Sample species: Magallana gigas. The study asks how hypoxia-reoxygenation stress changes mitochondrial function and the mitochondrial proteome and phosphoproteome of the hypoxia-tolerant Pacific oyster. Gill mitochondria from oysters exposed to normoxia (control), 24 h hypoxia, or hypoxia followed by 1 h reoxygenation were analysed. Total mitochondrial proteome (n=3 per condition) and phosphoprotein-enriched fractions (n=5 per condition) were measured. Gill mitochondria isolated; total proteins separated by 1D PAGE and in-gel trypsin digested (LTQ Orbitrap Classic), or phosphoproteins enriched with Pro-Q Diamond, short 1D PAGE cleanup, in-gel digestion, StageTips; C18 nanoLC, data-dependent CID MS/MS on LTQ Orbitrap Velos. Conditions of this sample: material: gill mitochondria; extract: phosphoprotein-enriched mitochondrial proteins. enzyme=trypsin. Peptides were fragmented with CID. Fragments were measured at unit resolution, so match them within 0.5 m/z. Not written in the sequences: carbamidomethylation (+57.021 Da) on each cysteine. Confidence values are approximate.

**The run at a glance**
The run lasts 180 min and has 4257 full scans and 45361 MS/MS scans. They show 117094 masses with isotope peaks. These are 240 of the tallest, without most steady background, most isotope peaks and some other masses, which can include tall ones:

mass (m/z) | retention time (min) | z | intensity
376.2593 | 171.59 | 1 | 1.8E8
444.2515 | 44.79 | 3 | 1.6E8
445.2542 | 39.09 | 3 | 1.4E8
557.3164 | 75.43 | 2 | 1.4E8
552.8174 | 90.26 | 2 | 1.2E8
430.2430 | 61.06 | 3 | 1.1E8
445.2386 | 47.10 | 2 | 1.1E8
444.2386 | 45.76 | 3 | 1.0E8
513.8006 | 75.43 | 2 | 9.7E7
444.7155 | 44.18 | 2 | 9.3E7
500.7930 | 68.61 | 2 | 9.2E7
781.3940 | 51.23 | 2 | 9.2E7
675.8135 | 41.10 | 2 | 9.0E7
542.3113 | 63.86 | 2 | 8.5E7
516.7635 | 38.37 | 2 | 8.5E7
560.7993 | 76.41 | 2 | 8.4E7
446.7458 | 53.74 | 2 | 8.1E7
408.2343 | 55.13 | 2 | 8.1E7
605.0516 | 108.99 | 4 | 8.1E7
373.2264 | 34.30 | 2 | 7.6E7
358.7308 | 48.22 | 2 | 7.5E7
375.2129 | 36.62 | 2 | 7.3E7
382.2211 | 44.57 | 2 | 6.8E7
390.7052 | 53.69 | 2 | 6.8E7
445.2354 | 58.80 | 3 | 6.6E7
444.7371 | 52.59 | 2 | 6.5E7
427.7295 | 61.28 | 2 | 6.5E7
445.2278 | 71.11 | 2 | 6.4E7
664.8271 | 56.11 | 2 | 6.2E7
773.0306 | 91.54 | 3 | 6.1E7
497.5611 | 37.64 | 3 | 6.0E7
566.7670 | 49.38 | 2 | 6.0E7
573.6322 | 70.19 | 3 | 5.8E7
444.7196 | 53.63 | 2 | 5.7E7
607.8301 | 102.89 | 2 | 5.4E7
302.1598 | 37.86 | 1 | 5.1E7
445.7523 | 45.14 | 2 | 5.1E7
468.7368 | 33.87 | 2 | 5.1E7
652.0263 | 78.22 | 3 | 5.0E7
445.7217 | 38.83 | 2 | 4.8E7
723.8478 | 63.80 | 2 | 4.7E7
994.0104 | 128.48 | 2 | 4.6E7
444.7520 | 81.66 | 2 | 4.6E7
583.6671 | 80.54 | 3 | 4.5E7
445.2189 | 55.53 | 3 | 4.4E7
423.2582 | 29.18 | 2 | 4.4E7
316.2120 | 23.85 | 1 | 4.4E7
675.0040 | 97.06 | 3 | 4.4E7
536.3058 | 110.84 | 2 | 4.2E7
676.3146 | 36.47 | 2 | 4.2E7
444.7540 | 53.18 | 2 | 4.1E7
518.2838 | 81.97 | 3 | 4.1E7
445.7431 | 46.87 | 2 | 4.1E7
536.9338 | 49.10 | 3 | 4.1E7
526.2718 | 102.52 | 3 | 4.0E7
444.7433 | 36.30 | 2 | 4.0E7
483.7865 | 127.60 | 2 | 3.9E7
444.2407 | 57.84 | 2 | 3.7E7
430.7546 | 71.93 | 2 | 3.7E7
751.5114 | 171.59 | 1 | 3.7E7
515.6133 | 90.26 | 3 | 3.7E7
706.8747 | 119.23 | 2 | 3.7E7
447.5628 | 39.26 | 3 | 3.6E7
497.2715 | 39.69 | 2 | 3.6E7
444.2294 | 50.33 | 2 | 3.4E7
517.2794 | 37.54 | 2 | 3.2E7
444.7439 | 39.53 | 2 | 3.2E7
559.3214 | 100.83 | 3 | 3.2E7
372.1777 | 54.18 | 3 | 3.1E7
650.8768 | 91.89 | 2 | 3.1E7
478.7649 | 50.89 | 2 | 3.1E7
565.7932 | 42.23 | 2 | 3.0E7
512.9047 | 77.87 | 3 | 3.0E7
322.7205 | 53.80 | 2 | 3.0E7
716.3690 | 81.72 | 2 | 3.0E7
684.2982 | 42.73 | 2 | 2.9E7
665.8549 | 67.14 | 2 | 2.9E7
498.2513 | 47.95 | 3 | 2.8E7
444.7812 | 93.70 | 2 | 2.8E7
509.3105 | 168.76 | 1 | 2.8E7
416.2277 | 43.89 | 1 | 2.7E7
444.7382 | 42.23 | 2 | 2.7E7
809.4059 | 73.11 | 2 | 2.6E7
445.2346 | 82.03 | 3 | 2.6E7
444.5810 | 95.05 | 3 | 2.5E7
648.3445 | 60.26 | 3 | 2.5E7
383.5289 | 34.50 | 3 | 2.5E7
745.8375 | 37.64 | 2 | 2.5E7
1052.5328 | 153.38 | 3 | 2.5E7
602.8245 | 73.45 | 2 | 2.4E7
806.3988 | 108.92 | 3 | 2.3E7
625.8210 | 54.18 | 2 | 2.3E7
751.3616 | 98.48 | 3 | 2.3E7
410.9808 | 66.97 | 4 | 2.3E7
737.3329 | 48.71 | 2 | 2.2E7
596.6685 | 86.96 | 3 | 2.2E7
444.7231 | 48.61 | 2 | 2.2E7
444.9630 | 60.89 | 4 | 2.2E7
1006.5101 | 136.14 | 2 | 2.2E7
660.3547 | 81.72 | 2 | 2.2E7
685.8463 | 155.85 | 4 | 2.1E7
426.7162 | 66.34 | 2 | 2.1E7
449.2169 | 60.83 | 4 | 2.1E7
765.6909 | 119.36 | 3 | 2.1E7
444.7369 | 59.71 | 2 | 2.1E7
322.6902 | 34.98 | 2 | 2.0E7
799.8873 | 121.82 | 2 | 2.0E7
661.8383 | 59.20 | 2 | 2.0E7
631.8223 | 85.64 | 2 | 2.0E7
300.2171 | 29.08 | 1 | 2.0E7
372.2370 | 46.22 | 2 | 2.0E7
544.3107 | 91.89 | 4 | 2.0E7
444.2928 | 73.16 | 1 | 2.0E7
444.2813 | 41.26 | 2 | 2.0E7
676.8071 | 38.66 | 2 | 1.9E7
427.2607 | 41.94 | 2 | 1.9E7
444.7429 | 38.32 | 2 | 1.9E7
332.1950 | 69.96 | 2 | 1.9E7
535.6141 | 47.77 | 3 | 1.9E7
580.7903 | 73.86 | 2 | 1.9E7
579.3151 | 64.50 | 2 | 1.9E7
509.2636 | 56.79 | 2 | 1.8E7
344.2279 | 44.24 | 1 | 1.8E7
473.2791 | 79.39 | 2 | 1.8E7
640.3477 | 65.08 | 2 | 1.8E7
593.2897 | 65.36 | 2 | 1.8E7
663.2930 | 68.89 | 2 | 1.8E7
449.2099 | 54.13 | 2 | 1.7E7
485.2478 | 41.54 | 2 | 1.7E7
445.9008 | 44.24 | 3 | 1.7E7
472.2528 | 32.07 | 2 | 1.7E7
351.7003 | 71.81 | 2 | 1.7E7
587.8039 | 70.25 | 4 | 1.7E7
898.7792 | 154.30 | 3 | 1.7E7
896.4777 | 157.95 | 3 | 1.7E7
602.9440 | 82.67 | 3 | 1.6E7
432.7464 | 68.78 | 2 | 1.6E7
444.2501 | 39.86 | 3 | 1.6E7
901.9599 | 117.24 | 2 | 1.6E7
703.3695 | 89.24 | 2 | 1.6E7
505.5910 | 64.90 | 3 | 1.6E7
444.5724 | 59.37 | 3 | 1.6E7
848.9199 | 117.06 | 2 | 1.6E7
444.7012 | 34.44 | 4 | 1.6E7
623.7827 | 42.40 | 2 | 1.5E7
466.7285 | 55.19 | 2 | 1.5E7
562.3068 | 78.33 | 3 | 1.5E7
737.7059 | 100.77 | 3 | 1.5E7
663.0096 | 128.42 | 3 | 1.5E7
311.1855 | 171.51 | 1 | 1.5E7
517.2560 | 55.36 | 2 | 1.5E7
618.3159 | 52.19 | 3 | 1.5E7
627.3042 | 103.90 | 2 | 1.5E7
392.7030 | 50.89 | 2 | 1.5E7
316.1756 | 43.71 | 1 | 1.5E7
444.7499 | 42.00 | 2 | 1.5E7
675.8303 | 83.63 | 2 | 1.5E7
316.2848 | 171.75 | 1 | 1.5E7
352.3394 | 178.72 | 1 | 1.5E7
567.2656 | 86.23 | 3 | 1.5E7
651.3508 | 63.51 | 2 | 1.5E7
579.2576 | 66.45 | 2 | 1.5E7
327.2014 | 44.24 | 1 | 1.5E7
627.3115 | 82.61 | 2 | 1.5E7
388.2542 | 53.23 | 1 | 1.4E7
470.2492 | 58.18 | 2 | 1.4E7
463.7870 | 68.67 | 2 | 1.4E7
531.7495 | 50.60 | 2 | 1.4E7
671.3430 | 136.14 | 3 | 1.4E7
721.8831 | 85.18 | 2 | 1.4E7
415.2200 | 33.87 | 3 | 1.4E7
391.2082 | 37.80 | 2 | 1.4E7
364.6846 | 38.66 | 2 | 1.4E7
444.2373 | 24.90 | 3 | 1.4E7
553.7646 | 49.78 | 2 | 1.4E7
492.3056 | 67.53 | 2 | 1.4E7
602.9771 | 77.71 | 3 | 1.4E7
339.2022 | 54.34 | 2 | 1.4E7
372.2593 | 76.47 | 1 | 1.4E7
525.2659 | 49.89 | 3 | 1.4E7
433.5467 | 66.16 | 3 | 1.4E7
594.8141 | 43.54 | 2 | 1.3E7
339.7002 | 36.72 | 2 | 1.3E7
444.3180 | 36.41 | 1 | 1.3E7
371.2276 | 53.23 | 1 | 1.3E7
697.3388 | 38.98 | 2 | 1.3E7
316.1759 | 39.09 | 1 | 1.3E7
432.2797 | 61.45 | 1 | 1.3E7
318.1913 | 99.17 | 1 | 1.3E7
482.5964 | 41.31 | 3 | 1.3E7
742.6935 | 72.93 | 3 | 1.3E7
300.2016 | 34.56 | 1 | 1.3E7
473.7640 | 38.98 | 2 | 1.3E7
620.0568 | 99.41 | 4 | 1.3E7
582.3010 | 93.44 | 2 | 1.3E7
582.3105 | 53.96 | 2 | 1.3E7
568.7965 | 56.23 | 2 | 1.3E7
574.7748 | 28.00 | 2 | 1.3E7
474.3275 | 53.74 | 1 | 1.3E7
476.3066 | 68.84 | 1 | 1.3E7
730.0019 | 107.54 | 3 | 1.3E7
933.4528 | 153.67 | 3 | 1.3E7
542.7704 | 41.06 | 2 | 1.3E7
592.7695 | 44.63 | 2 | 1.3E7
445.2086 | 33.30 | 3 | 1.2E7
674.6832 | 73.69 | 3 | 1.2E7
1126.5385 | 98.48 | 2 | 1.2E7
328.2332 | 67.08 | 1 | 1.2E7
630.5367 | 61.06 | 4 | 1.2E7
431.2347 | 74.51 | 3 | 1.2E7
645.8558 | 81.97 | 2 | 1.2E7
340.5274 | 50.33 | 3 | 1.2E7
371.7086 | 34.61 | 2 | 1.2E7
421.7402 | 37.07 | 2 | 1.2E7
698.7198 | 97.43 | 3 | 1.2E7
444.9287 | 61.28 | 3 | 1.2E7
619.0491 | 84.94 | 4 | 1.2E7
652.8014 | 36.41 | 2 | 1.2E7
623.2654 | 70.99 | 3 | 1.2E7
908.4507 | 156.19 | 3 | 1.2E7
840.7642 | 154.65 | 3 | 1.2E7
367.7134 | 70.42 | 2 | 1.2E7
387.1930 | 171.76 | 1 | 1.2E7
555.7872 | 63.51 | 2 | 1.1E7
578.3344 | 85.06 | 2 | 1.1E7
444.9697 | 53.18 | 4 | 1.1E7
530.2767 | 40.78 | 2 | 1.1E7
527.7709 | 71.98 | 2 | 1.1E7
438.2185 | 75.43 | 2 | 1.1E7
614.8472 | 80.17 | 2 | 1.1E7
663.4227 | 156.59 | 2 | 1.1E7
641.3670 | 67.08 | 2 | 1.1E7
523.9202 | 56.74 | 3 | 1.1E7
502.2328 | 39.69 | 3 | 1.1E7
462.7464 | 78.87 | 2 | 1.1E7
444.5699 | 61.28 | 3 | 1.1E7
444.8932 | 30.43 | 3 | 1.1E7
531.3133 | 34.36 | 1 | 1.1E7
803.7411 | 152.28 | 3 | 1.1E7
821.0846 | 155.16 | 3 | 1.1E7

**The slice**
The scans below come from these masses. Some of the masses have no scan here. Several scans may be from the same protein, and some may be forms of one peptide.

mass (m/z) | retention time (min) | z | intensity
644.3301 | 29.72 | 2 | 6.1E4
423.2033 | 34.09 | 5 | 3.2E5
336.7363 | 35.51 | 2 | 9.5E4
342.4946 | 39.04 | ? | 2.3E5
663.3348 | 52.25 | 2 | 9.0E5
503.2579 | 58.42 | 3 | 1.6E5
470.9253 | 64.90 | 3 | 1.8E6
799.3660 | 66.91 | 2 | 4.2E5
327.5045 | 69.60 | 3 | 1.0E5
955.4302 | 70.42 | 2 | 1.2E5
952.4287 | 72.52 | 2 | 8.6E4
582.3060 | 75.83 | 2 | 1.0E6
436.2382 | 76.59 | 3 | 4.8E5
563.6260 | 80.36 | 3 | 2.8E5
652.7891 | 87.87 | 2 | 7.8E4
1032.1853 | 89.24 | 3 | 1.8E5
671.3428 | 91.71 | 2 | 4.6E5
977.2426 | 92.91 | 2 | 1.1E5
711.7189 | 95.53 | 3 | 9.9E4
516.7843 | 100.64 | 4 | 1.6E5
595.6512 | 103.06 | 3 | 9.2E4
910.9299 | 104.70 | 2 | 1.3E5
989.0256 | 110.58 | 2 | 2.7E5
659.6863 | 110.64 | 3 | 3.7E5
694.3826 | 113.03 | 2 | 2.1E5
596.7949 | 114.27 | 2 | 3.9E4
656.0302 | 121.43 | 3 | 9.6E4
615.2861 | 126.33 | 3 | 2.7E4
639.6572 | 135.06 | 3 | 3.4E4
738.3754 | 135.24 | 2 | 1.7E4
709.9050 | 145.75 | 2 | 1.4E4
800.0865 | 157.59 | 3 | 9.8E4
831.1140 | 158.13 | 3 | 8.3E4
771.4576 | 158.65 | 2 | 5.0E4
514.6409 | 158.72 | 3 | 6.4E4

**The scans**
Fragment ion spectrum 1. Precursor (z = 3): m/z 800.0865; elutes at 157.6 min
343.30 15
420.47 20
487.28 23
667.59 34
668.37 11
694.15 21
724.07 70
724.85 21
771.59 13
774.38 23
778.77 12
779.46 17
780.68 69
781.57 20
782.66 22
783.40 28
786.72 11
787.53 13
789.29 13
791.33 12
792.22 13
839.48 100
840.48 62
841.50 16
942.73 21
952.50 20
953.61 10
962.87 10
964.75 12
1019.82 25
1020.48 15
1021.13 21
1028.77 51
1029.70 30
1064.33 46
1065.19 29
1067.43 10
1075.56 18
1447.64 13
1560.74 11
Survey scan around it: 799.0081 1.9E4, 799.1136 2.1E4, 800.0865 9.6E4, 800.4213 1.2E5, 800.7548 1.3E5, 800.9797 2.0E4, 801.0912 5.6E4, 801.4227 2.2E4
Candidate sequences:
#1 NMLTSMLNDELALLPQVTAAPR: 0.90
Protein: Stress-induced protein 1 (CGI_10004164, K1QZZ5, Magallana gigas)
Fragment annotation:
343.30 y3
420.47 y8++
667.59 b12++
724.07 b13++
771.59 b14-H2O++
774.38 b7-NH3
780.68 b14++
791.33 b7
839.48 y8
840.48 y8 iso1
942.73 b17++
952.50 y9
953.61 y9 iso1
1020.48 b9 or y19++
1028.77 b19++
1064.33 b20++

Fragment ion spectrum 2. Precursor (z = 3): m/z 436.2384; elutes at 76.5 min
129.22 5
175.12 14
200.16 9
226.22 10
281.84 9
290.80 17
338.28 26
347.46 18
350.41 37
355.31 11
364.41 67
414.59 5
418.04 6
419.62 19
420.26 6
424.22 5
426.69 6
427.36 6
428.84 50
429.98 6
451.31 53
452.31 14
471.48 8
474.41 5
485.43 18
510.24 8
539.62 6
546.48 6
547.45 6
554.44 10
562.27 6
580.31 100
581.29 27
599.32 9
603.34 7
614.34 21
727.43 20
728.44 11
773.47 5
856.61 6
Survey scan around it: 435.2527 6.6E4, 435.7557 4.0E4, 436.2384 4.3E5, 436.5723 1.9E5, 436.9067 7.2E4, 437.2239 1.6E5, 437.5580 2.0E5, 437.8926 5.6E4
Candidate sequences:
#1 AKEGDLLEIYR: 0.99
Protein: HRAS-like suppressor (CGI_10005487, K1PHS2, Magallana gigas)
Fragment annotation:
175.12 y1
200.16 b2
226.22 y3++
290.80 y4++
338.28 y2
347.46 y5++
355.31 b7-H2O++
364.41 b7++
428.84 b8++
451.31 y3
452.31 y3 iso1
485.43 b9++
554.44 y9++
562.27 y4-H2O
580.31 y4
581.29 y4 iso1
614.34 b6
727.43 b7
728.44 b7 iso1
856.61 b8

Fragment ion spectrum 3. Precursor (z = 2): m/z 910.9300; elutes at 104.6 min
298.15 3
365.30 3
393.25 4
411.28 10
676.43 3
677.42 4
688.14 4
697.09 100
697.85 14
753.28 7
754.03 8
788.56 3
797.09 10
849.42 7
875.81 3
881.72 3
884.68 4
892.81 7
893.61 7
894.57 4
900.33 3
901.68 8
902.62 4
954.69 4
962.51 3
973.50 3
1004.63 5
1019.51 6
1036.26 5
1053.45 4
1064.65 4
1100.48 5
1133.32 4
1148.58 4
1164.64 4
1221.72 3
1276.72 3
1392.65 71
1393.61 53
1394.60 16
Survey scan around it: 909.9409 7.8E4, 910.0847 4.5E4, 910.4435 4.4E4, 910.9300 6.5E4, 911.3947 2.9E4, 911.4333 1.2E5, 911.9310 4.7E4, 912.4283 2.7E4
Candidate sequences:
#1 EVSIPNQDN[Deamidated]FEALSEK: 0.60
#2 EVSIPN[Deamidated]QDNFEALSEK: 0.10
Protein: TROVE domain-containing protein (A0A8W8IBJ0, Magallana gigas), if the peptide is right
Fragment annotation (top candidate):
298.15 b3-H2O
411.28 b4-H2O
676.43 y6
697.09 y12++
753.28 y13++
797.09 y14++
1053.45 y9
1164.64 y10-NH3
1392.65 y12
1393.61 y12 iso1

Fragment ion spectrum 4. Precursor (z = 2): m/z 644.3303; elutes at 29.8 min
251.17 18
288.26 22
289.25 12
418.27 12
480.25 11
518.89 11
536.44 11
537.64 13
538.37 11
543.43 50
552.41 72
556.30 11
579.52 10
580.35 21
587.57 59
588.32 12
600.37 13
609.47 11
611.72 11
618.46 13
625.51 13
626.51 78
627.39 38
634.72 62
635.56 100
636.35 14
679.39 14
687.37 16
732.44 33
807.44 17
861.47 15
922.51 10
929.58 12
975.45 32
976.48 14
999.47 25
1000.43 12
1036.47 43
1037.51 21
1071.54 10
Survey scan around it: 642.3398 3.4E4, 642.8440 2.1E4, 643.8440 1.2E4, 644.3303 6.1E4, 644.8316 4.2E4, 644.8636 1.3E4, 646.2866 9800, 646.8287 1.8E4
Candidate sequences:
#1 LAQNENSLEAAK: 0.99
Protein: MHD2 domain-containing protein (A0A8W8IPT8, Magallana gigas)
Fragment annotation:
289.25 y3
418.27 y4
538.37 b5-H2O
543.43 y10-H2O++
552.41 y10++
556.30 b5
600.37 y6-H2O
618.46 y6
635.56 prec-H2O++
732.44 y7
861.47 y8
975.45 y9
976.48 y9 iso1
999.47 b9
1000.43 b9 iso1

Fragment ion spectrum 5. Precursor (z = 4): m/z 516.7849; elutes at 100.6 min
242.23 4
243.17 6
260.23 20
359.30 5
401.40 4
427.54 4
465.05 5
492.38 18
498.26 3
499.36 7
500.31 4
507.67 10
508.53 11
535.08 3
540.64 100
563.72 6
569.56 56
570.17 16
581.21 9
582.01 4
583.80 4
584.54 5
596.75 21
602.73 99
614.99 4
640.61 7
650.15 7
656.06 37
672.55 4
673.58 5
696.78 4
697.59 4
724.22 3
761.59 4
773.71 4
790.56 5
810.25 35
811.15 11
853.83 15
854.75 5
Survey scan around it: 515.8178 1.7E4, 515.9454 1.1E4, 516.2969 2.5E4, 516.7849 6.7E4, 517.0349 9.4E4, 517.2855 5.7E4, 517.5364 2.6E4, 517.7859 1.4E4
Candidate sequences:
#1 VCVSPEILHIDKNGIEIK: 0.99
Protein: ZP domain-containing protein (A0A8W8M1E1, Magallana gigas)
Fragment annotation:
260.23 y2 or b2
359.30 b3
401.40 y7++
540.64 y14+++
569.56 y15+++
602.73 y16+++ or b16+++
640.61 y11++
656.06 y17+++
672.55 b6
673.58 y6
761.59 y13++
810.25 y14++
853.83 y15++

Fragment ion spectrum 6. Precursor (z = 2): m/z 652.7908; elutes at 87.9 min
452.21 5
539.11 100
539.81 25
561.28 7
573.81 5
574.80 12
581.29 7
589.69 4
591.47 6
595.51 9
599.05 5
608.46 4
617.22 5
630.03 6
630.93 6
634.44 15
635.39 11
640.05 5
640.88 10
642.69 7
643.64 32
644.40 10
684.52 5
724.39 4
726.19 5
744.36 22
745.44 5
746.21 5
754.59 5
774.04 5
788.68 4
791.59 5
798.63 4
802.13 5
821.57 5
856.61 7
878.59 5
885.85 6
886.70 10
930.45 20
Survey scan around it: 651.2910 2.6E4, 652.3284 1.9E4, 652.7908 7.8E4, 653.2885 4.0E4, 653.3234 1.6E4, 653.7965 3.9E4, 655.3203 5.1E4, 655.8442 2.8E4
Candidate sequences:
#1 GVSMWYENYR: 0.99
Protein: TROVE domain-containing protein (A0A8W8IBJ0, Magallana gigas)
Fragment annotation:
452.21 y3
561.28 b5
574.80 y8++
581.29 y4
643.64 prec-H2O++
724.39 b6
744.36 y5
745.44 y5 iso1
930.45 y6

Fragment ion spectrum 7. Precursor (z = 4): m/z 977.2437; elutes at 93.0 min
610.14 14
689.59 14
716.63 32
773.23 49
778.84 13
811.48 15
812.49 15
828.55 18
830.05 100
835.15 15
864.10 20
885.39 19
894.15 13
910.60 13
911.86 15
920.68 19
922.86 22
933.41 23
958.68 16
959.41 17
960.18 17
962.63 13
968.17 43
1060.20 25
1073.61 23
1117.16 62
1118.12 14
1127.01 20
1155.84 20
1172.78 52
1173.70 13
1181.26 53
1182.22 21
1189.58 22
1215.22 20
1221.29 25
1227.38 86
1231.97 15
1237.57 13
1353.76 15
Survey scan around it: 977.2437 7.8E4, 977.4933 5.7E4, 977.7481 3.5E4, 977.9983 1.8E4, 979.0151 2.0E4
Candidate sequences:
#1 ILLTSPHSQIQVNIQNCDGETPLHSAAQYGSTPTVK picked at isotope +1: 0.85
Protein: Ankyrin repeat and sterile alpha motif domain-containing protein 1B (A0A8W8NG89, Magallana gigas)
Fragment annotation:
610.14 b11++
689.59 y7
716.63 b13++
773.23 b14++
894.15 b16++ or y17++
1060.20 y20++ or b19++
1073.61 b10-NH3
1117.16 y21++
1155.84 y32+++
1181.26 y22++
1189.58 y33+++
1227.38 y34+++
1237.57 y23++

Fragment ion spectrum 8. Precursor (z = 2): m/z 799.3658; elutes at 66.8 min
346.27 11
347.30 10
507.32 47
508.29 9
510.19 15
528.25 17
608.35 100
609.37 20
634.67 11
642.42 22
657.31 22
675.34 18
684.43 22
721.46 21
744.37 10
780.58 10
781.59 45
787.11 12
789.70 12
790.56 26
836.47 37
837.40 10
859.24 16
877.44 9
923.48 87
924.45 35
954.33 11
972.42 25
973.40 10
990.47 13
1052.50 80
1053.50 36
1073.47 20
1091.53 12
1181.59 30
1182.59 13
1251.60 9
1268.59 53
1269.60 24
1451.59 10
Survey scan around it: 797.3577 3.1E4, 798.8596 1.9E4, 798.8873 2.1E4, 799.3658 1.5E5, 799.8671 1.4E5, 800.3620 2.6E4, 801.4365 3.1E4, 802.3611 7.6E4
Candidate sequences:
#1 ETVSEESDITCLSK: 0.99
Protein: Uncharacterized protein (CGI_10017178, K1QFW9, Magallana gigas)
Fragment annotation:
347.30 y3
507.32 y4
508.29 y4 iso1
528.25 b5-H2O
608.35 y5
609.37 y5 iso1
657.31 b6-H2O
675.34 b6
684.43 y12++
721.46 y6
744.37 b7-H2O
790.56 prec-H2O++
836.47 y7
837.40 y7 iso1
877.44 b8
923.48 y8
924.45 y8 iso1
972.42 b9-H2O
973.40 b9-H2O iso1
990.47 b9
1052.50 y9
1053.50 y9 iso1
1073.47 b10-H2O
1091.53 b10
1181.59 y10
1182.59 y10 iso1
1251.60 b11 or y11-NH3
1268.59 y11
1269.60 y11 iso1
1451.59 b13

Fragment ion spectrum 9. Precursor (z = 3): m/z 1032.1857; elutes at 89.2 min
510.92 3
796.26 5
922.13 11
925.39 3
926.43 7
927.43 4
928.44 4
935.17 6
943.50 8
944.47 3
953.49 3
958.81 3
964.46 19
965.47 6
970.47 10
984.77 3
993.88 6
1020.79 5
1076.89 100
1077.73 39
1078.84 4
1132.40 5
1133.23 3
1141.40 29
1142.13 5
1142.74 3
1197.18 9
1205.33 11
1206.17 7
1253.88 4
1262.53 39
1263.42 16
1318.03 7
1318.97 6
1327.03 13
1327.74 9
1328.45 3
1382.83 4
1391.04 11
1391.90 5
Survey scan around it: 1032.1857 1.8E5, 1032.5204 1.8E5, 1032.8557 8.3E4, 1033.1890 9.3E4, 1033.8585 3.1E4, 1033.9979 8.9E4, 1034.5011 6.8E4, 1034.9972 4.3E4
Candidate sequences:
#1 VSQQENQEPSVYDTLVEQPTRPVPTPR: 0.90
Protein: Ankyrin repeat and sterile alpha motif domain-containing protein 1B (A0A8W8NG89, Magallana gigas)
Fragment annotation:
510.92 y9++
925.39 b8-H2O
935.17 y16++
943.50 b8
944.47 b8 iso1
970.47 y25+++
984.77 y17++
1020.79 y9
1076.89 y19++
1141.40 y20++
1205.33 y21++
1262.53 y22++
1327.03 y23++
1391.04 y24++

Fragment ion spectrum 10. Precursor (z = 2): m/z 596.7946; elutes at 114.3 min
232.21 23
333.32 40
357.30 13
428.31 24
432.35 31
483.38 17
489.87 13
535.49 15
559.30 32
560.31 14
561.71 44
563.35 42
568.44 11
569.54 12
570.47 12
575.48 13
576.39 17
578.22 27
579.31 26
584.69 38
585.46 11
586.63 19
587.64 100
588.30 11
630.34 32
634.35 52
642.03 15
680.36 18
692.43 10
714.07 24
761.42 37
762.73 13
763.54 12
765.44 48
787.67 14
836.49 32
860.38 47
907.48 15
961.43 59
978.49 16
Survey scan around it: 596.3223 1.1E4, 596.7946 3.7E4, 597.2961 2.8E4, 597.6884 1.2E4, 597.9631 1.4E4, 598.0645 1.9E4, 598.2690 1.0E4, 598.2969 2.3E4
Candidate sequences:
#1 DVAAAMAMVTGR: 0.99
Protein: TROVE domain-containing protein (A0A8W8IBJ0, Magallana gigas)
Fragment annotation:
232.21 y2
333.32 y3
357.30 b4
428.31 b5
432.35 y4
489.87 y10++
559.30 b6
560.31 b6 iso1
563.35 y5
587.64 prec-H2O++
630.34 b7
634.35 y6
761.42 b8
765.44 y7
836.49 y8
860.38 b9
907.48 y9
961.43 b10
978.49 y10

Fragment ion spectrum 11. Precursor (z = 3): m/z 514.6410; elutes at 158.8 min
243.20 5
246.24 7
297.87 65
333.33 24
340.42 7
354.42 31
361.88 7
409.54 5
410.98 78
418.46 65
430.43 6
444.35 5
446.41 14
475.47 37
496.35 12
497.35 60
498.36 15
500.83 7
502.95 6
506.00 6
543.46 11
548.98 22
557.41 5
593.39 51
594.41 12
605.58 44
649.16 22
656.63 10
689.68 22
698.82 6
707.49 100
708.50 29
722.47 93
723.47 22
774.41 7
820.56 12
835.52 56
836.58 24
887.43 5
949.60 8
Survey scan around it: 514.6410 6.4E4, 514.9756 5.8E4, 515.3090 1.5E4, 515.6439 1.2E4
Candidate sequences:
#1 HLVFPLLEFLSVK: 0.99
Protein: Eukaryotic translation initiation factor 3 subunit E (CGI_10021270, K1RAU8, Magallana gigas)
Fragment annotation:
246.24 y2
297.87 b5++
333.33 y3
354.42 b6++
361.88 y6++
410.98 b7++
418.46 y7++
446.41 y4
475.47 b8++
497.35 b4
498.36 b4 iso1
548.98 b9++
593.39 y5
605.58 b10++
649.16 b11++
689.68 b12-H2O++
707.49 b6
708.50 b6 iso1
722.47 y6
723.47 y6 iso1
820.56 b7
835.52 y7
836.58 y7 iso1
949.60 b8

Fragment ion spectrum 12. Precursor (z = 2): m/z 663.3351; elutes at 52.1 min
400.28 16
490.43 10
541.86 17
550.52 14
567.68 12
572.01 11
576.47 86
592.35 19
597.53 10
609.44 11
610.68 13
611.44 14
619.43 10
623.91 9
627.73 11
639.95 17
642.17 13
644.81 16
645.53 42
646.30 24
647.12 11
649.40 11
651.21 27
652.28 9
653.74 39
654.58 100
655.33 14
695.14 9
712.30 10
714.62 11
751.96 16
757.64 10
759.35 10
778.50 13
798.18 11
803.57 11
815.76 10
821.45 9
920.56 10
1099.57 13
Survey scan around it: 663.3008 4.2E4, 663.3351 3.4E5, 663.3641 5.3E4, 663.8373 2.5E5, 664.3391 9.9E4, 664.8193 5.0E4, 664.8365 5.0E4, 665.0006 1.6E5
Candidate sequences: unidentified

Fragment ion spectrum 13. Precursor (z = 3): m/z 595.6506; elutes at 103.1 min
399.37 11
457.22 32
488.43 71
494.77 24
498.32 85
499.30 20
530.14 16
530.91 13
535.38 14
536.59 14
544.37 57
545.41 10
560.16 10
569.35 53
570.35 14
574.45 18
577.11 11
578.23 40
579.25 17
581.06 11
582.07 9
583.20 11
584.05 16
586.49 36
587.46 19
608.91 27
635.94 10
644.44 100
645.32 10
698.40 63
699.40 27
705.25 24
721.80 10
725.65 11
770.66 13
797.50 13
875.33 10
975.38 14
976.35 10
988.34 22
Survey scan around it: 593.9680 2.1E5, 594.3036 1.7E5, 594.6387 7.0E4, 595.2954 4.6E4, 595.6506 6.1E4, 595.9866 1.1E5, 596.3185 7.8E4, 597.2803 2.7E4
Candidate sequences:
#1 MLNDHTYLVEAPLLR: 0.99
Protein: Stress-induced protein 1 (CGI_10004164, K1QZZ5, Magallana gigas)
Fragment annotation:
399.37 y7++
494.77 b8++
498.32 y4
499.30 y4 iso1
535.38 b9-H2O++
544.37 b9++
569.35 y5
570.35 y5 iso1
608.91 b10++
644.44 b11++
698.40 y6
699.40 y6 iso1
797.50 y7
875.33 b7
988.34 b8

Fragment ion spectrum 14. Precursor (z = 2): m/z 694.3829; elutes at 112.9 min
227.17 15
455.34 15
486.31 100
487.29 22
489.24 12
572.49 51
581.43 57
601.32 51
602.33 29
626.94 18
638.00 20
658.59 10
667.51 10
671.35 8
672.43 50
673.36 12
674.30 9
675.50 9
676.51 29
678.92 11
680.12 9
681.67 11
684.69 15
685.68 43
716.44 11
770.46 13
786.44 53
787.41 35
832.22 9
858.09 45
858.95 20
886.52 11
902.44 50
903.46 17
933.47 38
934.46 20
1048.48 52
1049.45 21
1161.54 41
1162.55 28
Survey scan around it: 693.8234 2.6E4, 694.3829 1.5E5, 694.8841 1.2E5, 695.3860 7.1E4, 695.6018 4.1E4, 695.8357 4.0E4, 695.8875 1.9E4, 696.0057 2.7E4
Candidate sequences:
#1 ILLDFNADPTIR: 0.99
Protein: Ankyrin repeat and sterile alpha motif domain-containing protein 1B (A0A8W8NG89, Magallana gigas)
Fragment annotation:
227.17 b2
455.34 b4
486.31 y4
487.29 y4 iso1
581.43 y10++
601.32 y5
602.33 b5
638.00 y11++
672.43 y6
673.36 y6 iso1
685.68 prec-H2O++
716.44 b6
770.46 b7-NH3
786.44 y7
902.44 b8
903.46 b8 iso1
933.47 y8
934.46 y8 iso1
1048.48 y9
1049.45 y9 iso1
1161.54 y10
1162.55 y10 iso1

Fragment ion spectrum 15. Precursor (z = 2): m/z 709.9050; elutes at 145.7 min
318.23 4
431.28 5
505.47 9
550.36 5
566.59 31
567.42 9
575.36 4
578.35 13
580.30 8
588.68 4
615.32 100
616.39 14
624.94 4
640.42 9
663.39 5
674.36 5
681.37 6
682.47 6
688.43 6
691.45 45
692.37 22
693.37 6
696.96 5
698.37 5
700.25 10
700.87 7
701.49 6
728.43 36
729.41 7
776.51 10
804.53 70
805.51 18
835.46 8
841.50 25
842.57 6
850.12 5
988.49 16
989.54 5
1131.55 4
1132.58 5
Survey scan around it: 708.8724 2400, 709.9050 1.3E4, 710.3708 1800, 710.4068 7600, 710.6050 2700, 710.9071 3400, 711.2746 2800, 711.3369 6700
Candidate sequences:
#1 GIFLFILPDQQK: 0.99
Protein: galactosylceramidase (A0A8W8IWF2, Magallana gigas)
Fragment annotation:
318.23 b3
431.28 b4
550.36 a5
578.35 b5
615.32 y5
616.39 y5 iso1
624.94 y10++
663.39 a6
681.37 y11++
691.45 b6
692.37 b6 iso1
728.43 y6
729.41 y6 iso1
776.51 a7
804.53 b7
805.51 b7 iso1
841.50 y7
842.57 y7 iso1
988.49 y8
989.54 y8 iso1

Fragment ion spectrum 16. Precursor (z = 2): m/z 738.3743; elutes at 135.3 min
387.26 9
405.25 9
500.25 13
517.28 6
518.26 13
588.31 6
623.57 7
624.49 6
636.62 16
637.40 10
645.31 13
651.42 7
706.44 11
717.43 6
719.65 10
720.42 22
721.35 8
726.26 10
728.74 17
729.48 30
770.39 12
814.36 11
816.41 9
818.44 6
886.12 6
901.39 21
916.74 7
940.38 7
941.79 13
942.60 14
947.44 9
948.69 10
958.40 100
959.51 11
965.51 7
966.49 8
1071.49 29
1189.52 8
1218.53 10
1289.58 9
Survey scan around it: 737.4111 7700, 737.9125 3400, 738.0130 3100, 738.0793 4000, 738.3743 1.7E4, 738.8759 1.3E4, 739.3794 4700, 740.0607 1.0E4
Candidate sequences:
#1 SVAFIGSYEDLFK: 0.99
Protein: PDZ domain-containing protein (A0A8W8M026, Magallana gigas)
Fragment annotation:
387.26 b4-H2O
405.25 b4
500.25 b5-H2O
518.26 b5
645.31 y11++ or b7-NH3
651.42 y5
729.48 prec-H2O++
814.36 y6
901.39 y7
940.38 y8-H2O
958.40 y8
959.51 y8 iso1
1071.49 y9
1218.53 y10
1289.58 y11

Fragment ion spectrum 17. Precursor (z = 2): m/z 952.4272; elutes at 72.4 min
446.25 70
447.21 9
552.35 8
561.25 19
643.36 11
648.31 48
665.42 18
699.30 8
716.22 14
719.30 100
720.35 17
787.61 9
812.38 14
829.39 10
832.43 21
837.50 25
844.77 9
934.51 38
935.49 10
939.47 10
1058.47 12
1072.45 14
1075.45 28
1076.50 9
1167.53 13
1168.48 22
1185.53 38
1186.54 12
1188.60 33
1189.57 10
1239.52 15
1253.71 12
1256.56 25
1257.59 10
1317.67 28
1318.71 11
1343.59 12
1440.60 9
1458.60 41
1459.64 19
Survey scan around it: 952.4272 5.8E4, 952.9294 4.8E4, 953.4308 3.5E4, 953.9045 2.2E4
Candidate sequences:
#1 NTDQQELQDIASDPDSK: 0.99
Protein: Collagen alpha-3(VI) chain (CGI_10025212, K1QT65, Magallana gigas)
Fragment annotation:
446.25 y4
447.21 y4 iso1
561.25 y5
648.31 y6
699.30 b6-NH3
716.22 b6
719.30 y7
720.35 y7 iso1
787.61 y14++
812.38 b7-NH3
829.39 b7
832.43 y8
939.47 b8-H2O
1058.47 y10-NH3
1072.45 b9
1075.45 y10
1076.50 y10 iso1
1167.53 b10-H2O
1168.48 b10-NH3
1185.53 b10
1186.54 b10 iso1
1188.60 y11
1189.57 y11 iso1
1239.52 b11-NH3
1256.56 b11
1257.59 b11 iso1
1317.67 y12
1318.71 y12 iso1
1343.59 b12
1440.60 b13-H2O
1458.60 b13
1459.64 b13 iso1

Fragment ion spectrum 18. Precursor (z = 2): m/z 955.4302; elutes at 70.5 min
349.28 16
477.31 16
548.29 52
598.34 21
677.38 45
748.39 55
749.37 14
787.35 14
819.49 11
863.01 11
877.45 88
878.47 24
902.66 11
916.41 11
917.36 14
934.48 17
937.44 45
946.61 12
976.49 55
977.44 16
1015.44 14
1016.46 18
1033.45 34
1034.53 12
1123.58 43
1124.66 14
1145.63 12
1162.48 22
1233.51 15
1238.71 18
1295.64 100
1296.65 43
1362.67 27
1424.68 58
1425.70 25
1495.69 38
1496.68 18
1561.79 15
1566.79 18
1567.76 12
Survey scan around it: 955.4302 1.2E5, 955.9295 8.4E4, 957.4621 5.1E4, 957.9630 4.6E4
Candidate sequences:
#1 ANSAAAEGDFVEAEAQSSR: 0.99
Protein: Proline-rich transmembrane protein 1 (CGI_10006075, K1PVS9, Magallana gigas)
Fragment annotation:
349.28 y3
477.31 y4
548.29 y5
598.34 b7-NH3
677.38 y6
748.39 y7
749.37 y7 iso1
787.35 b9
819.49 y16++
863.01 y17++
877.45 y8
878.47 y8 iso1
916.41 b10-H2O
917.36 b10-NH3
934.48 b10
946.61 prec-H2O++
976.49 y9
977.44 y9 iso1
1015.44 b11-H2O
1016.46 b11-NH3
1033.45 b11
1034.53 b11 iso1
1123.58 y10
1124.66 y10 iso1
1162.48 b12
1233.51 b13
1238.71 y11
1295.64 y12
1296.65 y12 iso1
1362.67 b14
1424.68 y13
1425.70 y13 iso1
1495.69 y14
1496.68 y14 iso1
1561.79 b16
1566.79 y15
1567.76 y15 iso1

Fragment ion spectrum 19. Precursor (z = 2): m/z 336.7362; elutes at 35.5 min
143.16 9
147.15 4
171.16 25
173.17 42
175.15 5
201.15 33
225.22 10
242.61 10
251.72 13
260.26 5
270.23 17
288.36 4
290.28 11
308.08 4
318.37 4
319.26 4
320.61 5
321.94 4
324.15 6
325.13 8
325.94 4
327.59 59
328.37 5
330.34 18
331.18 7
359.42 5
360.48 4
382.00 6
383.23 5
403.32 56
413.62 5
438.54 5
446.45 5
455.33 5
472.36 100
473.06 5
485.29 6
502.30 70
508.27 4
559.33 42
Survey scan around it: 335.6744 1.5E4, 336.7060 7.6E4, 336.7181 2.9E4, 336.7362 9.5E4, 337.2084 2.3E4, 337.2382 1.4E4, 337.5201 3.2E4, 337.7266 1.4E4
Candidate sequences: no peptide assigned

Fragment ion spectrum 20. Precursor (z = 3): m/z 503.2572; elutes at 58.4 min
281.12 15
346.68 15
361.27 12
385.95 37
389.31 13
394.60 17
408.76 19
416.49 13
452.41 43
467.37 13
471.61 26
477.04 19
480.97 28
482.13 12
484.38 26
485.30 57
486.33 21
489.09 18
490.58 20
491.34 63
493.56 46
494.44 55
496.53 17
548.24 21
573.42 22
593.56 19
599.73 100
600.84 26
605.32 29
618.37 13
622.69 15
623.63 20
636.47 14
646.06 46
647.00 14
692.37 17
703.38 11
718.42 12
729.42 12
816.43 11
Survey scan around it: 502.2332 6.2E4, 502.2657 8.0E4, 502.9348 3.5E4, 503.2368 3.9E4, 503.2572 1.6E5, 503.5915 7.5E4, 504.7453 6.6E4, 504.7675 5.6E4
Candidate sequences:
#1 RFDGIGGLSGGGATSR: 0.90
Protein: galactosylceramidase (A0A8W8IWF2, Magallana gigas)
Fragment annotation:
346.68 y8++
408.76 b8++
452.41 b9++
480.97 b10++
491.34 y5
548.24 y6
573.42 b13++
605.32 y7
692.37 y8
703.38 b7
816.43 b8

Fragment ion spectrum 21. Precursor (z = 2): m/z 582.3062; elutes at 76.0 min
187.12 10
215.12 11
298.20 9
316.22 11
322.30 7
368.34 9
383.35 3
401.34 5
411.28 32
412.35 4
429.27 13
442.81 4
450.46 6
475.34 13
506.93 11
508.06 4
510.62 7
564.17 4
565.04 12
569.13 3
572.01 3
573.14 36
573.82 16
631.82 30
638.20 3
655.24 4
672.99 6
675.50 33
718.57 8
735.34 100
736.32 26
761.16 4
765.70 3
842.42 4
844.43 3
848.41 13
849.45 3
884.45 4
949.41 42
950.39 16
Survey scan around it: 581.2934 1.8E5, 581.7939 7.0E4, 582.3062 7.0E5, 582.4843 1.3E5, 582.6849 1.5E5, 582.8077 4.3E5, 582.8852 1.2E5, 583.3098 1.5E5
Candidate sequences:
#1 TITLPSNDFR: 0.99
Protein: ZP domain-containing protein (A0A8W8M1E1, Magallana gigas)
Fragment annotation:
187.12 a2
215.12 b2
298.20 b3-H2O
316.22 b3
322.30 y2
368.34 y6++
401.34 a4
411.28 b4-H2O
412.35 b4-H2O iso1
429.27 b4
475.34 y8++
573.14 prec-H2O++
638.20 y5
735.34 y6
736.32 y6 iso1
842.42 b8
848.41 y7
849.45 y7 iso1
949.41 y8
950.39 y8 iso1

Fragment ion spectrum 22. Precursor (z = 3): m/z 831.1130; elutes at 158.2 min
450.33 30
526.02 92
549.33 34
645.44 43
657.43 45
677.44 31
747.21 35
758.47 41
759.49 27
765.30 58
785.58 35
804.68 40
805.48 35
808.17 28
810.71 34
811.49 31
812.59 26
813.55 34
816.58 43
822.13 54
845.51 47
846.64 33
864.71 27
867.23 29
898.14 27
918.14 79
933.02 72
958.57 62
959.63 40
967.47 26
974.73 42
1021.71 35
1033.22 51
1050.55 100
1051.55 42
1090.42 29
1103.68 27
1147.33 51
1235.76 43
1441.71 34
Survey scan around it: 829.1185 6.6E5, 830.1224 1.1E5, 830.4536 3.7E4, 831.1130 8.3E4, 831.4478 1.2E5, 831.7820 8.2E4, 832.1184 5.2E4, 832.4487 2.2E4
Candidate sequences:
#1 MDLALLTLQLEAEPLYQVFQR: 0.90
Protein: Uncharacterized protein (CGI_10017178, K1QFW9, Magallana gigas)
Fragment annotation:
450.33 y3
526.02 y8++
549.33 y4
657.43 b6
677.44 y5
747.21 y12++
758.47 b7
810.71 y13++
867.23 y14++
918.14 y15++
974.73 y16++
1021.71 b18++
1050.55 y8
1051.55 y8 iso1
1441.71 b13

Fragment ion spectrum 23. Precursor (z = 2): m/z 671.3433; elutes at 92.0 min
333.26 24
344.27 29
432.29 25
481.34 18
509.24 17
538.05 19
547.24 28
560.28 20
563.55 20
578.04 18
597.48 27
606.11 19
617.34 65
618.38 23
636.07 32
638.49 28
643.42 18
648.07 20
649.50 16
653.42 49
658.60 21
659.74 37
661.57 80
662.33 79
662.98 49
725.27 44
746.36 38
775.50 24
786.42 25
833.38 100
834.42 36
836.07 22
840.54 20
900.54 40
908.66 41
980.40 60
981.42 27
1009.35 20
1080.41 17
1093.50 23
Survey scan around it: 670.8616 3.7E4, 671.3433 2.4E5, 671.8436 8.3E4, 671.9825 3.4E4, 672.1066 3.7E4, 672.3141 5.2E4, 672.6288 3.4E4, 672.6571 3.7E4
Candidate sequences:
#1 FTLFSEGQVASR: 0.99
Protein: ZP domain-containing protein (A0A8W8M1E1, Magallana gigas)
Fragment annotation:
333.26 y3
344.27 b3-H2O
432.29 y4
481.34 a4
509.24 b4
547.24 y10++
560.28 y5
617.34 y6
618.38 y6 iso1
725.27 b6
746.36 y7
833.38 y8
834.42 y8 iso1
980.40 y9
981.42 y9 iso1
1009.35 b9
1080.41 b10
1093.50 y10

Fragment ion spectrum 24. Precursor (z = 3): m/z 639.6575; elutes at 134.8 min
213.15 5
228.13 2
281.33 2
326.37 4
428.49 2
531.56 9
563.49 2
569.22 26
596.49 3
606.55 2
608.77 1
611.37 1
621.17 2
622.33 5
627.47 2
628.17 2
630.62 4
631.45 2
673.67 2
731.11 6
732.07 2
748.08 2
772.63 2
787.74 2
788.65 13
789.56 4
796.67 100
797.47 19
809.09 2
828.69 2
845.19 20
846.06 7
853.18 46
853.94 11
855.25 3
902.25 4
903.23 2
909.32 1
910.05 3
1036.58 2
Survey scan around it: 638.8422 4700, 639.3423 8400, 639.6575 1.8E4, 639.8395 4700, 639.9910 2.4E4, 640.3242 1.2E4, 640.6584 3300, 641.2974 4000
Candidate sequences:
#1 VLLPSTDSHFLDAMWGK: 0.90
Protein: Eukaryotic translation initiation factor 3 subunit E (CGI_10021270, K1RAU8, Magallana gigas)
Fragment annotation:
213.15 b2
326.37 b3
531.56 y14+++
569.22 y15+++
596.49 y10++
796.67 y14++
853.18 y15++

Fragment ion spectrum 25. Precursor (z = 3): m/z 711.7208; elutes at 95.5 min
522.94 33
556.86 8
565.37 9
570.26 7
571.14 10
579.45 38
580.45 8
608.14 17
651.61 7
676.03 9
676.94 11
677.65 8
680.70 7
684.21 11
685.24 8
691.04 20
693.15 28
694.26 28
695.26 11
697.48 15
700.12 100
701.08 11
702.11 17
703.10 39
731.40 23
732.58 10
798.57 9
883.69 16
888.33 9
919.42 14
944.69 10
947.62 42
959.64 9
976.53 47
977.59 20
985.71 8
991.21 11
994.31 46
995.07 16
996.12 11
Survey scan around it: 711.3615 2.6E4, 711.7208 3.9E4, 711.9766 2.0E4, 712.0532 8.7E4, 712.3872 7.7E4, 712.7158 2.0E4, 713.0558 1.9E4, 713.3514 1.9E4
Candidate sequences:
#1 RGVVFDNQQIGSTPQFLVK: 0.90
Protein: Uncharacterized protein (CGI_10017178, K1QFW9, Magallana gigas)
Fragment annotation:
522.94 b9++
570.26 b10-H2O++
579.45 b10++
608.14 b11++
651.61 b12++
702.11 b13++
731.40 y6
732.58 y6 iso1
919.42 y8
944.69 b17++
976.53 y9
977.59 y9 iso1
994.31 b18++

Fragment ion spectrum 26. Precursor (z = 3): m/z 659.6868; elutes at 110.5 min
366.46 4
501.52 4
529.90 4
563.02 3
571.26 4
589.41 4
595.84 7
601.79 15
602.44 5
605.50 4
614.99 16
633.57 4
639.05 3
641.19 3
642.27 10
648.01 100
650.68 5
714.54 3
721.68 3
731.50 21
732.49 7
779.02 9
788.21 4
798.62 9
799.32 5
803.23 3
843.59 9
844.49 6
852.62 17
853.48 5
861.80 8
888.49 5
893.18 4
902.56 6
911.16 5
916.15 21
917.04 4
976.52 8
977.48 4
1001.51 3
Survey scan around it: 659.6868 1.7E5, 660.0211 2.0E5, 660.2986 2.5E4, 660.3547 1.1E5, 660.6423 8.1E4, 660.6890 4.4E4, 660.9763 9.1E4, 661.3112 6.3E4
Against scan 25, this peptide measures about 156.10 Da lighter. Shared peaks include that scan's y6 and y9. Shifted by that mass, divided by the ion's charge: scan 25's b11++ to 529.90 (b10++ here), b18++ to 916.15 (b17++ here).
Candidate sequences:
#1 GVVFDNQQIGSTPQFLVK: 0.90
Protein: Uncharacterized protein (CGI_10017178, K1QFW9, Magallana gigas)
Fragment annotation:
529.90 b10++
614.99 b12-H2O++
714.54 y6-NH3
731.50 y6
732.49 y6 iso1
779.02 y14-H2O++
788.21 y14++
852.62 y15-H2O++
861.80 y15++
888.49 b8
911.16 y16++
916.15 b17++
976.52 y9
977.48 y9 iso1
1001.51 b9

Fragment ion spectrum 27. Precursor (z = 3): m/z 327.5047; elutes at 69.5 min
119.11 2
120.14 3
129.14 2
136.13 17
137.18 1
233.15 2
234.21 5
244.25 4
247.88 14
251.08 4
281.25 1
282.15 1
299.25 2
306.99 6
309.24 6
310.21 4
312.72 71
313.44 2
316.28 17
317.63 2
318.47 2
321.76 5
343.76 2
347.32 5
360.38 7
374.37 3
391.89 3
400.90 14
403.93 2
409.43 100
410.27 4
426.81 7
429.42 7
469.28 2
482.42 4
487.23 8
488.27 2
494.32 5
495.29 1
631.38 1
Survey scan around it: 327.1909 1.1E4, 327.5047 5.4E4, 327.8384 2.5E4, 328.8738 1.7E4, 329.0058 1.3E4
Candidate sequences:
#1 YWHFLSK: 0.99
Protein: Ubiquinone biosynthesis protein COQ4 homolog, mitochondrial (A0A8W8L859, Magallana gigas)
Fragment annotation:
120.14 imm. F
136.13 imm. Y
234.21 y2
244.25 b3++
247.88 y4++
316.28 y5++
347.32 y3
374.37 b5++
409.43 y6++
487.23 b3
488.27 b3 iso1
494.32 y4
495.29 y4 iso1

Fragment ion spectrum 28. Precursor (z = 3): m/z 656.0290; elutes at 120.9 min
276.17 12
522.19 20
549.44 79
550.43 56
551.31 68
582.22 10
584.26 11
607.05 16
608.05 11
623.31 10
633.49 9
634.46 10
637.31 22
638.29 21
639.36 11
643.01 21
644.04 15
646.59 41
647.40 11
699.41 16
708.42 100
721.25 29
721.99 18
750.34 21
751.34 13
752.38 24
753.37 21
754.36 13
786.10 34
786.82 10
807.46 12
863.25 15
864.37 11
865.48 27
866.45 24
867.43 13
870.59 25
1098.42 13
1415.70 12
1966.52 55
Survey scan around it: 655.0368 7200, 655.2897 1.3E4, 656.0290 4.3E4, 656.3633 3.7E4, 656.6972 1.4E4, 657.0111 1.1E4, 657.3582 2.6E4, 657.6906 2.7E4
Candidate sequences: no confident match

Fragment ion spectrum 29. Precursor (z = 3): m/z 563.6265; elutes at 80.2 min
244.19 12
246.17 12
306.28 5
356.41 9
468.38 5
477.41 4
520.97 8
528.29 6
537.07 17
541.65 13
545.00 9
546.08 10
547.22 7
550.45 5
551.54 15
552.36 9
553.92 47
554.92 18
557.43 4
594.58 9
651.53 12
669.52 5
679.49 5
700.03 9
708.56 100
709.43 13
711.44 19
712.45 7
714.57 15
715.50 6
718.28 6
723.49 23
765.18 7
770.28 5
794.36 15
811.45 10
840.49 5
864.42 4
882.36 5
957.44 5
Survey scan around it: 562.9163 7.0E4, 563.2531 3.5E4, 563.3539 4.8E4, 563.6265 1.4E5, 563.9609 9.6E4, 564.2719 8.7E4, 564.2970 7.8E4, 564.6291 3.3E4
Candidate sequences:
#1 CLNNFSIEPLKEPK: 0.99
Protein: Synaptophysin (CGI_10015678, K1RPP1, Magallana gigas)
Fragment annotation:
244.19 y2
246.17 a2
356.41 y6++
468.38 y8-H2O++
477.41 y8++
520.97 y9++
594.58 y10++
651.53 y11++
708.56 y12++
711.44 y6
712.45 y6 iso1
714.57 b12-H2O++
718.28 b6-H2O
723.49 b12++
765.18 y13++
840.49 y7

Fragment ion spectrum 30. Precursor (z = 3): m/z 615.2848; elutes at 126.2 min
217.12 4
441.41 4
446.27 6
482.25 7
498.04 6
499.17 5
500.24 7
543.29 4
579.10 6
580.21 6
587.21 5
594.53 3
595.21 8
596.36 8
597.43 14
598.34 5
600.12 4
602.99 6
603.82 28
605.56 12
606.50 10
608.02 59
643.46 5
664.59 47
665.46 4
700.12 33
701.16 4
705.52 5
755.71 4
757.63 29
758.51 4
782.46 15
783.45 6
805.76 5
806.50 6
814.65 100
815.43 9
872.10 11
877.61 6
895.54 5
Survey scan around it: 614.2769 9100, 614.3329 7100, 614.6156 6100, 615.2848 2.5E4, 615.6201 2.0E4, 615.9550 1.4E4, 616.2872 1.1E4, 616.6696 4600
Candidate sequences:
#1 TDNDALGYLVYHFCR: 0.99
Protein: TROVE domain-containing protein (A0A8W8IBJ0, Magallana gigas)
Fragment annotation:
217.12 b2
441.41 y6++
446.27 b4
498.04 y7++
500.24 b5-NH3
608.02 y9++
664.59 y10++
700.12 y11++
755.71 b13++
757.63 y12++
782.46 y5
783.45 y5 iso1
814.65 y13++
872.10 y14++

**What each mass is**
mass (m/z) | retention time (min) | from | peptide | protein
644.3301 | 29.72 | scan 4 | LAQNENSLEAAK | MHD2 domain-containing protein (A0A8W8IPT8)
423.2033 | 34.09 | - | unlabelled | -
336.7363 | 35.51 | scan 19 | unlabelled | -
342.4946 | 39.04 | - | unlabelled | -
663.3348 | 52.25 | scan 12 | unlabelled | -
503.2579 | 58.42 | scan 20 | RFDGIGGLSGGGATSR | galactosylceramidase (A0A8W8IWF2)
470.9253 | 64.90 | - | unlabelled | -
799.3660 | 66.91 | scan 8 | ETVSEESDITCLSK | Uncharacterized protein (K1QFW9)
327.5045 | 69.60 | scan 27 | YWHFLSK | Ubiquinone biosynthesis protein COQ4 homolog, mitochondrial (A0A8W8L859)
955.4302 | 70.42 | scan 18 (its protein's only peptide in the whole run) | ANSAAAEGDFVEAEAQSSR | Proline-rich transmembrane protein 1 (K1PVS9) (rests on one peptide)
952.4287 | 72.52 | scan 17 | NTDQQELQDIASDPDSK | Collagen alpha-3(VI) chain (K1QT65)
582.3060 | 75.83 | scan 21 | TITLPSNDFR | ZP domain-containing protein (A0A8W8M1E1)
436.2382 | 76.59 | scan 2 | AKEGDLLEIYR | HRAS-like suppressor (K1PHS2)
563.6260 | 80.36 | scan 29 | CLNNFSIEPLKEPK | Synaptophysin (K1RPP1)
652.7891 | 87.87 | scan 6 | GVSMWYENYR | TROVE domain-containing protein (A0A8W8IBJ0)
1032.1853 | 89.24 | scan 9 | VSQQENQEPSVYDTLVEQPTRPVPTPR | Ankyrin repeat and sterile alpha motif domain-containing protein 1B (A0A8W8NG89)
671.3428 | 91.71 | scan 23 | FTLFSEGQVASR | ZP domain-containing protein (A0A8W8M1E1)
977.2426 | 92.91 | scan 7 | ILLTSPHSQIQVNIQNCDGETPLHSAAQYGSTPTVK picked at isotope +1 | Ankyrin repeat and sterile alpha motif domain-containing protein 1B (A0A8W8NG89)
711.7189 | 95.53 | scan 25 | RGVVFDNQQIGSTPQFLVK | Uncharacterized protein (K1QFW9)
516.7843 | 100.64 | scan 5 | VCVSPEILHIDKNGIEIK | ZP domain-containing protein (A0A8W8M1E1)
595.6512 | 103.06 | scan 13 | MLNDHTYLVEAPLLR | Stress-induced protein 1 (K1QZZ5)
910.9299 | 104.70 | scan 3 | EVSIPNQDN[Deamidated]FEALSEK (uncertain) | TROVE domain-containing protein (A0A8W8IBJ0), if the peptide is right
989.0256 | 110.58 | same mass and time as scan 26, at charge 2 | GVVFDNQQIGSTPQFLVK | Uncharacterized protein (K1QFW9)
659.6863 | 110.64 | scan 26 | GVVFDNQQIGSTPQFLVK | Uncharacterized protein (K1QFW9)
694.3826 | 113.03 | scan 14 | ILLDFNADPTIR | Ankyrin repeat and sterile alpha motif domain-containing protein 1B (A0A8W8NG89)
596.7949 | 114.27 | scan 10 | DVAAAMAMVTGR | TROVE domain-containing protein (A0A8W8IBJ0)
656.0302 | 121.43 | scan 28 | unlabelled | -
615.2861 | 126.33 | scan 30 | TDNDALGYLVYHFCR | TROVE domain-containing protein (A0A8W8IBJ0)
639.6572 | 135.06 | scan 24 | VLLPSTDSHFLDAMWGK | Eukaryotic translation initiation factor 3 subunit E (K1RAU8)
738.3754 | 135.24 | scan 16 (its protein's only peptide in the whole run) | SVAFIGSYEDLFK | PDZ domain-containing protein (A0A8W8M026) (rests on one peptide)
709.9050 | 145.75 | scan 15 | GIFLFILPDQQK | galactosylceramidase (A0A8W8IWF2)
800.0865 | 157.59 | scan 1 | NMLTSMLNDELALLPQVTAAPR | Stress-induced protein 1 (K1QZZ5)
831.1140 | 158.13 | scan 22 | MDLALLTLQLEAEPLYQVFQR | Uncharacterized protein (K1QFW9)
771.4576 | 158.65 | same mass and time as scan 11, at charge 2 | HLVFPLLEFLSVK | Eukaryotic translation initiation factor 3 subunit E (K1RAU8)
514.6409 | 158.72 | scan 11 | HLVFPLLEFLSVK | Eukaryotic translation initiation factor 3 subunit E (K1RAU8)

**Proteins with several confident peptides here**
- Scans 1 and 13: 2 peptides of Stress-induced protein 1 (CGI_10004164, K1QZZ5, Magallana gigas). These scans cover residues 24-45 and 113-127 of its 238 residues.
- Scans 5, 21 and 23: 3 peptides of ZP domain-containing protein (A0A8W8M1E1, Magallana gigas). These scans cover residues 68-79, 97-114 and 152-161 of its 247 residues.
- Scans 6, 10 and 30: 3 peptides of TROVE domain-containing protein (A0A8W8IBJ0, Magallana gigas). These scans cover residues 160-169, 204-218 and 422-433 of its 574 residues. Scan 3 may belong here too.
- Scans 7, 9 and 14: 3 peptides of Ankyrin repeat and sterile alpha motif domain-containing protein 1B (A0A8W8NG89, Magallana gigas). These scans cover residues 111-158 and 290-316 of its 1663 residues.
- Scans 8, 22, 25 and 26: 4 peptides of Uncharacterized protein (CGI_10017178, K1QFW9, Magallana gigas). These scans cover residues 172-192, 574-587 and 760-778 of its 851 residues.
- Scans 11 and 24: 2 peptides of Eukaryotic translation initiation factor 3 subunit E (CGI_10021270, K1RAU8, Magallana gigas). These scans cover residues 17-29 and 157-173 of its 438 residues.
- Scans 15 and 20: 2 peptides of galactosylceramidase (A0A8W8IWF2, Magallana gigas). These scans cover residues 35-50 and 650-661 of its 772 residues.